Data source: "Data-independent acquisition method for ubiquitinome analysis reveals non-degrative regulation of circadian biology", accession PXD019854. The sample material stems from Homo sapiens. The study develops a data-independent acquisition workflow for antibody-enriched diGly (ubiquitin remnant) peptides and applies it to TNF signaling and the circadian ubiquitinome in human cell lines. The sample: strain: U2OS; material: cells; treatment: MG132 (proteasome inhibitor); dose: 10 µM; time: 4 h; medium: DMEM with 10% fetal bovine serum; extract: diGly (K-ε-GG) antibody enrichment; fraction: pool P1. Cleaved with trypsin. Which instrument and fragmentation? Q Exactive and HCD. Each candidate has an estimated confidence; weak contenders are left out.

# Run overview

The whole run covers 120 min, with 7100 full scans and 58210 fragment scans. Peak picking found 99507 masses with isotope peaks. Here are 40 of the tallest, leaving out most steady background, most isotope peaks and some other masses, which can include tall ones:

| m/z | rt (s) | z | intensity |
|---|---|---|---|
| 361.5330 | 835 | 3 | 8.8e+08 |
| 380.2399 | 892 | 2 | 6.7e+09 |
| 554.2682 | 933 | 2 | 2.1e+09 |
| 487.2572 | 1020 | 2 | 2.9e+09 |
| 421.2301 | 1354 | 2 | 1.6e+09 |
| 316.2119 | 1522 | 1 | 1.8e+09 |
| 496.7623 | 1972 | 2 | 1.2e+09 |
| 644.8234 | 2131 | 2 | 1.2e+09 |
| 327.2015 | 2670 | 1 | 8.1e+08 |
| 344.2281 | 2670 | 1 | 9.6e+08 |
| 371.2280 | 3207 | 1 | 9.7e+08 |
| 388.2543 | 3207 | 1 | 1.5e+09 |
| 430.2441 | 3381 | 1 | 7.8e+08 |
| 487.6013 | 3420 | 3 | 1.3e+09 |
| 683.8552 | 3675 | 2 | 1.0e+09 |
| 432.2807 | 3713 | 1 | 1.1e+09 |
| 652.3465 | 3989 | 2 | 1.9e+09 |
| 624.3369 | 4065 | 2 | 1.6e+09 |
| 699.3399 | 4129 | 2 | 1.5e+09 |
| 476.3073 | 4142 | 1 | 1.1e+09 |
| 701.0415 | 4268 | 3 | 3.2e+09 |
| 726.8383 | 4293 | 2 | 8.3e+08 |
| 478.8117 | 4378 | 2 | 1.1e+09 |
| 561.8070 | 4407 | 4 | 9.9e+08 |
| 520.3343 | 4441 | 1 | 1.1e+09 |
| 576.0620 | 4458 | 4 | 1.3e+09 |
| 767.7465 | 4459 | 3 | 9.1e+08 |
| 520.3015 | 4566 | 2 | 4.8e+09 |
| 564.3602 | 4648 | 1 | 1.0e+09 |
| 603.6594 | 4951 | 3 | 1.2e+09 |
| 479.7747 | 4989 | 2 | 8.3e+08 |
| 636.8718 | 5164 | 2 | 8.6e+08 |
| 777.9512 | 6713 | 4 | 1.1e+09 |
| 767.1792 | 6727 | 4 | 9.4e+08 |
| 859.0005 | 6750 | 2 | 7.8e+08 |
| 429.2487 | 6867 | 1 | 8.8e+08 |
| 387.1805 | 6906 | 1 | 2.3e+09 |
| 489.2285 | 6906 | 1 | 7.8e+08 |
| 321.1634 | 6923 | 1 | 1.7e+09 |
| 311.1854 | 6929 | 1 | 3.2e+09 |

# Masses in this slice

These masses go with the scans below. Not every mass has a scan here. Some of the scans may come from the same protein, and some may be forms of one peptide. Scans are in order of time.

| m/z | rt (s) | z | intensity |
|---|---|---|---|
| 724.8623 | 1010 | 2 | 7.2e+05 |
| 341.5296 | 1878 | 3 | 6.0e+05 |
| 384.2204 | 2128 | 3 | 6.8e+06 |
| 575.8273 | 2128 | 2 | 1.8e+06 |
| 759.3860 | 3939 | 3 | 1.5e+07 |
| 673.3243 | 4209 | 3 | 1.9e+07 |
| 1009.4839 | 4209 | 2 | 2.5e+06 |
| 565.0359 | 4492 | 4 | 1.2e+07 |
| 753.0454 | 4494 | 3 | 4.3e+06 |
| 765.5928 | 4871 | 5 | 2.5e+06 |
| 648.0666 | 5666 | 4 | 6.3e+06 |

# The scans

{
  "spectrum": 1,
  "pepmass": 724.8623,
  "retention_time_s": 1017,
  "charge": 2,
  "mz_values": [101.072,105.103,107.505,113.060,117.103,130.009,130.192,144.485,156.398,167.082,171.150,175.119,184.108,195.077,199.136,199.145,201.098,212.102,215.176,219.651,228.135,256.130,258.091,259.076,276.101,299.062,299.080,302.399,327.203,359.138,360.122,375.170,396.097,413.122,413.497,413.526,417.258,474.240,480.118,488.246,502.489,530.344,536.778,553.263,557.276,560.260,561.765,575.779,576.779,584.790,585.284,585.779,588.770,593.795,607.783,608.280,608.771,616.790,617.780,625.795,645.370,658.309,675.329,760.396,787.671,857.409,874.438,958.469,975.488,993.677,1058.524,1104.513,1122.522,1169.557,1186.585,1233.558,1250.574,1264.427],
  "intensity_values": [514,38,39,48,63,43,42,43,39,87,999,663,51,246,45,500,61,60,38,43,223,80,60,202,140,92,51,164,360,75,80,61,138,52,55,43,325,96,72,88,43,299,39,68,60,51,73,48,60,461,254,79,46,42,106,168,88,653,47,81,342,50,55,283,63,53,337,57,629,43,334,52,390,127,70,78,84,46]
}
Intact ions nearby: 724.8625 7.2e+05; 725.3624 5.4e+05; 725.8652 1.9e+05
Fragment ions: {"101.07": "imm(Q)", "171.15": "a2", "175.12": "y1", "199.15": "b2", "228.14": "int VQ", "276.10": "int QM[Oxidation]", "327.20": "b3", "375.17": "int VQM[Oxidation]", "417.26": "y2", "474.24": "b4", "488.25": "y7++", "530.34": "y3", "557.28": "b5-H2O", "561.77": "y8++", "593.80": "y9-CH4SO++", "616.79": "y9-H2O++", "625.80": "y9++", "645.37": "y4", "675.33": "y10++", "760.40": "y5", "857.41": "y6-NH3", "874.44": "y6", "958.47": "y7-NH3", "975.49": "y7", "1058.52": "y8-CH4SO", "1104.51": "y8-H2O", "1122.52": "y8", "1186.59": "y9-CH4SO", "1233.56": "y9-NH3", "1250.57": "y9"}
Plausible peptides:
1. VVQM[Oxidation]TNDDIK[GG]R (0.99)
Source protein: Ephrin type-A receptor 2 (EPHA2, P29317)

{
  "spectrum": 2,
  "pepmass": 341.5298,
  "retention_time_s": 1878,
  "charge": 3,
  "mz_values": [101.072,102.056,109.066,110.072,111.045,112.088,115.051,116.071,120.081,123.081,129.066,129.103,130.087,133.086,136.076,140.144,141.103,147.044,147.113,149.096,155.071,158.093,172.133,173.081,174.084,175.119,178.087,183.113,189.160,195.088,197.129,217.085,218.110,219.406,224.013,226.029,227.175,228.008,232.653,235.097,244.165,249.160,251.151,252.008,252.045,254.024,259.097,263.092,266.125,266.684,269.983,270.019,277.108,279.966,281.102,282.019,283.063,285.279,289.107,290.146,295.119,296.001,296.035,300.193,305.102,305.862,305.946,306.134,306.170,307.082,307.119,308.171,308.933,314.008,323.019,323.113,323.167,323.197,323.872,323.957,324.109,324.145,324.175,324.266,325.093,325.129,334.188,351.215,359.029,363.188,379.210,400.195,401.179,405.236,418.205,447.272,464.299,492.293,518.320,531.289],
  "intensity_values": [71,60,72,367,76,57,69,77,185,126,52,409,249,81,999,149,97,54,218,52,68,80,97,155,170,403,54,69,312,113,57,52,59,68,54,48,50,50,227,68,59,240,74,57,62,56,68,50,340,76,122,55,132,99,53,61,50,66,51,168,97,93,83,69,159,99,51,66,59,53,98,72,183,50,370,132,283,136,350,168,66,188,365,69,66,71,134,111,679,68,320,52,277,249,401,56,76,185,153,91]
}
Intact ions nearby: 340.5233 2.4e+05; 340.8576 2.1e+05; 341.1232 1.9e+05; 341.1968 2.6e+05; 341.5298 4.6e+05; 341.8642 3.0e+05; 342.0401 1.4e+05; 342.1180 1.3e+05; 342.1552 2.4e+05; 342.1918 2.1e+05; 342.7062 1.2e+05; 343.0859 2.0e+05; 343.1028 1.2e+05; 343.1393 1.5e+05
Fragment ions: {"101.07": "a2", "110.07": "imm(H)", "112.09": "imm(R-NH3)", "129.07": "b2", "158.09": "y1-NH3", "175.12": "y1", "266.13": "b3", "290.15": "y2", "351.22": "a4", "379.21": "b4", "400.20": "y3-H2O", "401.18": "y3-NH3", "418.21": "y3", "464.30": "a5", "492.29": "b5", "531.29": "y4"}
Plausible peptides:
1. AGHLILQDR (0.95)
Source protein: 28S rRNA (cytosine-C(5))-methyltransferase (NSUN5, Q96P11) (or a close relative)

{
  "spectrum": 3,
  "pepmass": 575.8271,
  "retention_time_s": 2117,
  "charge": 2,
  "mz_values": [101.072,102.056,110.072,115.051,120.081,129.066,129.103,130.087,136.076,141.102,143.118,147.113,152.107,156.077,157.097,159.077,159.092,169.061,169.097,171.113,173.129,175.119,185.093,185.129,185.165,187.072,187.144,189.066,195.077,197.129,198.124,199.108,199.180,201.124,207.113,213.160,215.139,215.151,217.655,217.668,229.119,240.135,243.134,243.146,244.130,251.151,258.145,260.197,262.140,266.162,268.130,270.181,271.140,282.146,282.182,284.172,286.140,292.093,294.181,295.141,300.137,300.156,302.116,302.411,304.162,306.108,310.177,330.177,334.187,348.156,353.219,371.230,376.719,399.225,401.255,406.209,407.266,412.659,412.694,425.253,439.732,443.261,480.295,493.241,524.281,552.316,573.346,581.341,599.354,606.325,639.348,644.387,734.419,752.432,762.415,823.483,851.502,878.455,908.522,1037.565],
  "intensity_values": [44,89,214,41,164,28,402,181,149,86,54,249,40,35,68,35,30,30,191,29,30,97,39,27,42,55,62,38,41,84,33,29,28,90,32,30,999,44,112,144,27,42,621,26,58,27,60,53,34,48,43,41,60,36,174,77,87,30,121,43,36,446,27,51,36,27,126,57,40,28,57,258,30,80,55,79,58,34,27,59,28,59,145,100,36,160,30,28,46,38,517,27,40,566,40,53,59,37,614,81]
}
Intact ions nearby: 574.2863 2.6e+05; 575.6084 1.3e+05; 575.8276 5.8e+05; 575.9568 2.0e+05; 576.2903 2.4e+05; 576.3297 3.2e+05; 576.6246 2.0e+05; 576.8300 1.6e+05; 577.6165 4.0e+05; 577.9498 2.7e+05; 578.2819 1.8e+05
Fragment ions: {"102.06": "imm(E)", "129.10": "y1-H2O", "130.09": "y1-NH3", "136.08": "imm(Y)", "147.11": "y1", "157.10": "int GV", "159.08": "int EG-CO", "169.06": "int EG-H2O", "173.13": "int IS-CO", "185.17": "int VI-CO", "187.07": "int EG", "201.12": "int IS", "213.16": "int VI", "215.14": "a2", "243.13": "b2", "268.13": "int EGV-H2O", "270.18": "int GVI", "282.15": "b3-H2O", "286.14": "int EGV", "300.16": "b3", "310.18": "y2", "330.18": "int SK[GG]", "371.23": "a4", "376.72": "y5++", "399.23": "b4", "406.21": "int K[GG]Y", "425.25": "int ISK[GG]-H2O", "443.26": "int ISK[GG]", "493.24": "int SK[GG]Y", "552.32": "y3", "606.33": "int ISK[GG]Y", "639.35": "y4", "734.42": "y5-H2O", "752.43": "y5", "851.50": "y6", "908.52": "y7", "1037.57": "y8"}
Plausible peptides:
1. LEGVISK[GG]YK (0.99)
Source protein: Ephrin type-A receptor 2 (EPHA2, P29317)

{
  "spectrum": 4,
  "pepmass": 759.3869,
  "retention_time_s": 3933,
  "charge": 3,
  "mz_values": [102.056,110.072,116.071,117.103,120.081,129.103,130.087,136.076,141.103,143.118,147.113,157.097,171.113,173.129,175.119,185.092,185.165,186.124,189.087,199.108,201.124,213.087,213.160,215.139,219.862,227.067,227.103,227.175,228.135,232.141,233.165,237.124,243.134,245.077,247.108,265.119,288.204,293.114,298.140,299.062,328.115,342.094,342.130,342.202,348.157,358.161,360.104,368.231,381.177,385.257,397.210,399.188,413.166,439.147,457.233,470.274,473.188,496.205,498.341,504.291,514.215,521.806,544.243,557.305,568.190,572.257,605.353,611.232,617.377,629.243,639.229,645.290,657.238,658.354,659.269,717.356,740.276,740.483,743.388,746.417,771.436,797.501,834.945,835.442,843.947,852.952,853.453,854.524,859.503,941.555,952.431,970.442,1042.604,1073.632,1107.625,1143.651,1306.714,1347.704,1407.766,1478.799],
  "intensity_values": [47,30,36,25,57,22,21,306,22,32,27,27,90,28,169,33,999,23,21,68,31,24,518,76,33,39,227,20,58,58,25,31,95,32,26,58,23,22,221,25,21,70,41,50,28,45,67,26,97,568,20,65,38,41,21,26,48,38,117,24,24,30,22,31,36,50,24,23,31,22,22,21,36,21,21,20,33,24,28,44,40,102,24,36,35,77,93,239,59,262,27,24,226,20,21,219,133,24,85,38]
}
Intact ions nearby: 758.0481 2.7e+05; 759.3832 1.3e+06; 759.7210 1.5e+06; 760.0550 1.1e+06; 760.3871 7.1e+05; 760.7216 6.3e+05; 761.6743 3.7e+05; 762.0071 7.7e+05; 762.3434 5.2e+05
Fragment ions: {"102.06": "imm(E)", "136.08": "imm(Y)", "175.12": "y1", "185.09": "int DP-CO", "185.17": "a2", "189.09": "int TS", "199.11": "int PE-CO", "213.09": "int DP", "213.16": "b2", "215.14": "int LE-CO", "227.07": "int ED-H2O", "227.10": "int PE", "237.12": "int TY-CO", "243.13": "int LE", "245.08": "int ED", "247.11": "int TY-H2O", "265.12": "int TY", "288.20": "y2", "298.14": "int PEA", "328.12": "int DDP", "342.09": "int EDD-H2O", "342.13": "int DPE", "342.20": "b3", "358.16": "int LED", "360.10": "int EDD", "368.23": "y3-NH3", "385.26": "y3", "399.19": "int PEAT", "413.17": "int DPEA", "457.23": "b4", "470.27": "int GGK[GG]I", "473.19": "int LEDD", "498.34": "y4", "521.81": "y9++", "572.26": "b5", "740.48": "y5", "797.50": "y6", "843.95": "y15-H2O++", "852.95": "y15++", "853.45": "y15++ 13C", "854.52": "y7", "941.56": "y8", "952.43": "b9-H2O", "970.44": "b9", "1042.60": "y9", "1143.65": "y10", "1306.71": "y11", "1407.77": "y12", "1478.80": "y13"}
Plausible peptides:
1. VLEDDPEATYTTSGGK[GG]IPIR (0.99)
Source protein: Ephrin type-A receptor 2 (EPHA2, P29317)

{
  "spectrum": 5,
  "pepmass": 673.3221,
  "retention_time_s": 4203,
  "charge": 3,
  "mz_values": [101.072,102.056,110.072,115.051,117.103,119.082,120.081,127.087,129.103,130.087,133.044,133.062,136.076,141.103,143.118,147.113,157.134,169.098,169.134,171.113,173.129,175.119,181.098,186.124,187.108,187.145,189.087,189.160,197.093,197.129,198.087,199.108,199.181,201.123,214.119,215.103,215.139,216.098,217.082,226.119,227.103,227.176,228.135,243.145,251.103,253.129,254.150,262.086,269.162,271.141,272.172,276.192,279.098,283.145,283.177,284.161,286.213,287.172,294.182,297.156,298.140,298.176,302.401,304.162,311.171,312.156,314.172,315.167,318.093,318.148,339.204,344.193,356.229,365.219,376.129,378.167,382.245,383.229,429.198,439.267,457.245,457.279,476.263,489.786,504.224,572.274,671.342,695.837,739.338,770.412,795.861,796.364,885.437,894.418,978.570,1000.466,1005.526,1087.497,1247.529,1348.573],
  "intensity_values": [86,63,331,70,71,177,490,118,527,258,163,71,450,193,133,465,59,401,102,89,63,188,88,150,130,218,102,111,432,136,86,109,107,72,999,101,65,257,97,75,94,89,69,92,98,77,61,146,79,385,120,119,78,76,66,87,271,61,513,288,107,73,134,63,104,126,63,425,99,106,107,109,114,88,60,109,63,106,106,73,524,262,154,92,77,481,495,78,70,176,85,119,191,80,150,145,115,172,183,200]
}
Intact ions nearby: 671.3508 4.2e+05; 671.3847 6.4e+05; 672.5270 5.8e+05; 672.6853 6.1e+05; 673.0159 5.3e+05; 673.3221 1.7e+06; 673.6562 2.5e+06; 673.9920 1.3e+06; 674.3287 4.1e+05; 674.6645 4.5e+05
Fragment ions: {"120.08": "imm(F)", "129.10": "y1-H2O", "130.09": "y1-NH3", "133.04": "imm(C(cam))", "136.08": "imm(Y)", "147.11": "y1", "186.12": "a2", "187.11": "int DV-CO", "187.15": "int TL-CO", "197.09": "b2-NH3", "197.13": "int TL-H2O", "198.09": "int NT-H2O", "214.12": "b2", "215.10": "int DV", "215.14": "int TL", "216.10": "int NT", "251.10": "int DY-CO", "262.09": "int TC[Carbamidomethyl]", "279.10": "int DY", "287.17": "a3", "294.18": "y2", "297.16": "b3-H2O", "298.14": "b3-NH3", "314.17": "int DVV", "315.17": "b3", "318.09": "int SDD", "344.19": "int K[GG]T", "356.23": "int LK[GG]", "378.17": "int VDY", "429.20": "int DDVV", "439.27": "int TLK[GG]-H2O", "457.25": "y3", "457.28": "int TLK[GG]", "504.22": "int K[GG]TC[Carbamidomethyl]", "572.27": "y4", "671.34": "y5", "770.41": "y6", "795.86": "y12++", "796.36": "y12++ 13C", "885.44": "y7", "894.42": "y14-NH3++", "1000.47": "y8", "1087.50": "y9", "1247.53": "y10", "1348.57": "y11"}
Plausible peptides:
1. VNTLK[GG]TC[Carbamidomethyl]SDDVVDYFK (0.99)
Source protein: 28S rRNA (cytosine-C(5))-methyltransferase (NSUN5, Q96P11)

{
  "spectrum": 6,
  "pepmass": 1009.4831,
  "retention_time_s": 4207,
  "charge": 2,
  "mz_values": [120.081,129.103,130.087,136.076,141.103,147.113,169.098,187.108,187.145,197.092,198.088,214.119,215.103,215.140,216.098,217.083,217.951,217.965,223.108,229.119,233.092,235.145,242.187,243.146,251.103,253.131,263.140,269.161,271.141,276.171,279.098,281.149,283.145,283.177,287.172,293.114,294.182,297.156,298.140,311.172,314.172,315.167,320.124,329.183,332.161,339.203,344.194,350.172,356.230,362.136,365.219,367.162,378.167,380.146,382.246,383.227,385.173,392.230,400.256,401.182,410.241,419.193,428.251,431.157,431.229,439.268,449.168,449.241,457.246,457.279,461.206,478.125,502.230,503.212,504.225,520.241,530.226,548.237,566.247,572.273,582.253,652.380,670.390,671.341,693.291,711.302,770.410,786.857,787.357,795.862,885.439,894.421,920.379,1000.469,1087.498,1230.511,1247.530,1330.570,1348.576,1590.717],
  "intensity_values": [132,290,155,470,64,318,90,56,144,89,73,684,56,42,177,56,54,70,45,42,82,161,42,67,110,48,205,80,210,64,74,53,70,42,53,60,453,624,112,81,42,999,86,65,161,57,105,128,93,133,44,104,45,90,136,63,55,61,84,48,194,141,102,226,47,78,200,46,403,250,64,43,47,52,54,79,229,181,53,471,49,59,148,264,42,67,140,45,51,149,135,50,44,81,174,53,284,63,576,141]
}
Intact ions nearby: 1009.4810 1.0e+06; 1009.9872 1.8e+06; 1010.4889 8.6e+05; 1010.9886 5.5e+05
The same neutral mass as scan 5, at another charge and at about the same time. The peaks in common include that scan's y5, y6, y7, y8, y9, y10, y11 and y12++.
Fragment ions: {"120.08": "imm(F)", "129.10": "y1-H2O", "130.09": "y1-NH3", "136.08": "imm(Y)", "147.11": "y1", "187.11": "int DV-CO", "187.15": "int TL-CO", "197.09": "b2-NH3", "198.09": "int NT-H2O", "214.12": "b2", "215.10": "int DV", "215.14": "int TL", "216.10": "int NT", "251.10": "int DY-CO", "276.17": "y2-H2O", "279.10": "int DY", "287.17": "a3", "294.18": "y2", "297.16": "b3-H2O", "298.14": "b3-NH3", "311.17": "int NTL-H2O", "314.17": "int DVV", "315.17": "b3", "329.18": "int NTL", "344.19": "int K[GG]T", "356.23": "int LK[GG]", "378.17": "int VDY", "400.26": "a4", "410.24": "b4-H2O", "428.25": "b4", "439.27": "int TLK[GG]-H2O", "457.25": "y3", "457.28": "int TLK[GG]", "478.13": "int C[Carbamidomethyl]SDD", "504.23": "int K[GG]TC[Carbamidomethyl]", "572.27": "y4", "652.38": "b5-H2O", "670.39": "b5", "671.34": "y5", "770.41": "y6", "786.86": "y12-H2O++", "787.36": "y12-H2O++ 13C", "795.86": "y12++", "885.44": "y7", "894.42": "y14-NH3++", "1000.47": "y8", "1087.50": "y9", "1230.51": "y10-NH3", "1247.53": "y10", "1348.58": "y11", "1590.72": "y12"}
Plausible peptides:
1. VNTLK[GG]TC[Carbamidomethyl]SDDVVDYFK (0.99)
Source protein: 28S rRNA (cytosine-C(5))-methyltransferase (NSUN5, Q96P11)

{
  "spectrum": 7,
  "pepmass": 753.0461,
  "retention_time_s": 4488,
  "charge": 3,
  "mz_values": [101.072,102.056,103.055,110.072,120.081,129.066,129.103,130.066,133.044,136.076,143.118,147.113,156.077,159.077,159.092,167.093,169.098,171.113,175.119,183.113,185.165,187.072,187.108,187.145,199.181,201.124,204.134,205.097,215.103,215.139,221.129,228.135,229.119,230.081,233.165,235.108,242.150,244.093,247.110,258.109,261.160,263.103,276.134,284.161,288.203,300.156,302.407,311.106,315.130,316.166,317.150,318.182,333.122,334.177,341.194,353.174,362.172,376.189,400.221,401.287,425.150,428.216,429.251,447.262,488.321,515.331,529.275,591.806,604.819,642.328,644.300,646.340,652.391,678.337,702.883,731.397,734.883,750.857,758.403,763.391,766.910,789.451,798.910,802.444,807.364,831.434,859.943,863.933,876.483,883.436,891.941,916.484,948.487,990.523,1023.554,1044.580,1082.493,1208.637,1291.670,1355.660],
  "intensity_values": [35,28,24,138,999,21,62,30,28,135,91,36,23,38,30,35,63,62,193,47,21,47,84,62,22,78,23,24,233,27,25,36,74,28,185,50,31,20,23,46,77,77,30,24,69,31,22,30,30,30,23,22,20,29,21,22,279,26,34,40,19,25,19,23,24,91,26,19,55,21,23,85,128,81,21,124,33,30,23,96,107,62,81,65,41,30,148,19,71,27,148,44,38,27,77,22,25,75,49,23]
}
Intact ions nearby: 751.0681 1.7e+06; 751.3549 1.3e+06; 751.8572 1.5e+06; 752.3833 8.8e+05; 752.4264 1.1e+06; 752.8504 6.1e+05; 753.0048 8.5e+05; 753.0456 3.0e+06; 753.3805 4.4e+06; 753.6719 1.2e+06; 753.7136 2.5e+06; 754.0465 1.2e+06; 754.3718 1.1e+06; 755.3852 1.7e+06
Fragment ions: {"101.07": "imm(Q)", "102.06": "imm(E)", "110.07": "imm(H)", "120.08": "imm(F)", "129.07": "int AG", "143.12": "int LG-CO", "159.08": "int GE-CO", "171.11": "int LG", "175.12": "y1", "187.07": "int GE", "187.11": "a2", "215.10": "b2", "228.14": "int NI", "233.17": "int FL-CO", "235.11": "int FS", "242.15": "int AGI", "258.11": "int GEA", "261.16": "int FL", "263.10": "int DF", "276.13": "int QF", "288.20": "y2", "300.16": "int LGE", "315.13": "int GEAG", "318.18": "y5-NH3++", "333.12": "int M[Oxidation]GQ", "334.18": "a3", "362.17": "b3", "376.19": "int DFL", "401.29": "y3", "515.33": "y4", "604.82": "y10++", "646.34": "y11-CH4SO++", "652.39": "y5", "678.34": "y11++", "702.88": "y12-CH4SO++", "734.88": "y12++", "763.39": "y13++", "766.91": "y14-CH4SO++", "789.45": "y6", "798.91": "y14++", "859.94": "y16-CH4SO++", "876.48": "y7", "883.44": "y16-NH3++", "891.94": "y16++", "916.48": "y17-CH4SO++", "948.49": "y17++", "1023.55": "y8", "1208.64": "y10", "1291.67": "y11-CH4SO", "1355.66": "y11"}
Plausible peptides:
1. VDFLGEAGIM[Oxidation]GQFSHHNIIR (0.99)
Source protein: Ephrin type-A receptor 2 (EPHA2, P29317)

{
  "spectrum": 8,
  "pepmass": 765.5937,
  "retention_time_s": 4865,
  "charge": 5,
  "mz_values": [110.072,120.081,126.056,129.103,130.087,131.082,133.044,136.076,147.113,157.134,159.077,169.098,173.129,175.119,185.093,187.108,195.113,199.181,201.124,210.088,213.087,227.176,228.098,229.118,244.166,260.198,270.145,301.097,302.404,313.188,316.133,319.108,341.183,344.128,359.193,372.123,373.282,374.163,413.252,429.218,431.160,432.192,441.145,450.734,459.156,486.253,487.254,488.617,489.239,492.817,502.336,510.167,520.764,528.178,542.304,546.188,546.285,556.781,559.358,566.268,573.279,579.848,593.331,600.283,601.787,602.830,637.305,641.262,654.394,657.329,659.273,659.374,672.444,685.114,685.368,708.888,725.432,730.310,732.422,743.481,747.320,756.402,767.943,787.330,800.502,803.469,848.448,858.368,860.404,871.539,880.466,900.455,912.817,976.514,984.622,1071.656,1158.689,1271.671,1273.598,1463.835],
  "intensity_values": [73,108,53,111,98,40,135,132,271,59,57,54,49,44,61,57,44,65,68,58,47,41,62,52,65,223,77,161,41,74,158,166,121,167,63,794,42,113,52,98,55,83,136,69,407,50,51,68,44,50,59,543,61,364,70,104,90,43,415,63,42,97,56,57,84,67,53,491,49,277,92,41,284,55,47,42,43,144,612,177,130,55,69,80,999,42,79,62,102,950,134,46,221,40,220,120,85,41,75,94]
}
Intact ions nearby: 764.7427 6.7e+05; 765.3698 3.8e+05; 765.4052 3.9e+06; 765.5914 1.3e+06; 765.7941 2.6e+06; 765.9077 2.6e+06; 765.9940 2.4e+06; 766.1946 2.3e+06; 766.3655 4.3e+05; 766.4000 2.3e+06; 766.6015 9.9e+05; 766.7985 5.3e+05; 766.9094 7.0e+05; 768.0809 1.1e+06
Fragment ions: {"110.07": "imm(H)", "129.10": "y1-H2O", "130.09": "y1-NH3", "131.08": "a2", "133.04": "imm(C(cam))", "147.11": "y1", "159.08": "b2", "260.20": "y2", "301.10": "b3-H2O", "316.13": "int PAM[Oxidation]", "319.11": "b3", "373.28": "y3", "429.22": "int LPAM[Oxidation]", "432.19": "b4", "488.62": "y13+++", "489.24": "int M[Oxidation]LLD", "542.30": "int PAM[Oxidation]LL", "573.28": "int PPPGSH", "600.28": "b6", "657.33": "int PAM[Oxidation]LLD", "732.42": "y13++", "747.32": "b7", "767.94": "y14++", "860.40": "b8", "880.47": "y25+++", "912.82": "y26+++", "976.51": "y18++", "1271.67": "y24++", "1463.84": "y13"}
Plausible peptides:
1. ASC[Carbamidomethyl]LPAM[Oxidation]LLDPPPGSHVIDAC[Carbamidomethyl]AAPGNK[GG]TSHLAALLK (0.90)
Source protein: 28S rRNA (cytosine-C(5))-methyltransferase (NSUN5, Q96P11)

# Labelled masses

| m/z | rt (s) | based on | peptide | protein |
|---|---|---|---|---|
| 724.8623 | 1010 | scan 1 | VVQM[Oxidation]TNDDIK[GG]R | EPHA2 |
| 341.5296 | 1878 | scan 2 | AGHLILQDR | NSUN5 (or a close relative) |
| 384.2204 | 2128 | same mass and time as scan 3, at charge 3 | LEGVISK[GG]YK | EPHA2 |
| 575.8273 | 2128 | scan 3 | LEGVISK[GG]YK | EPHA2 |
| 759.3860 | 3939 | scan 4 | VLEDDPEATYTTSGGK[GG]IPIR | EPHA2 |
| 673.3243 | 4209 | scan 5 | VNTLK[GG]TC[Carbamidomethyl]SDDVVDYFK | NSUN5 |
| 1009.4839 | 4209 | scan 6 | VNTLK[GG]TC[Carbamidomethyl]SDDVVDYFK | NSUN5 |
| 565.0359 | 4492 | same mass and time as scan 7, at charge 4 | VDFLGEAGIM[Oxidation]GQFSHHNIIR | EPHA2 |
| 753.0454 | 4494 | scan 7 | VDFLGEAGIM[Oxidation]GQFSHHNIIR | EPHA2 |
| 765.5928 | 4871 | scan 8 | ASC[Carbamidomethyl]LPAM[Oxidation]LLDPPPGSHVIDAC[Carbamidomethyl]AAPGNK[GG]TSHLAALLK | NSUN5 |
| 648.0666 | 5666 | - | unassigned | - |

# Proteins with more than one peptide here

- Scans 1, 3, 4 and 7: 4 peptides of Ephrin type-A receptor 2 (EPHA2, P29317). These scans cover residues 658-686, 763-782 and 936-946 of its 976 residues.
- Scans 2, 5, 6 and 8: 3 peptides of 28S rRNA (cytosine-C(5))-methyltransferase (NSUN5, Q96P11). These scans cover residues 140-155 and 205-249 of its 429 residues. 1 of the peptides could also come from a close relative.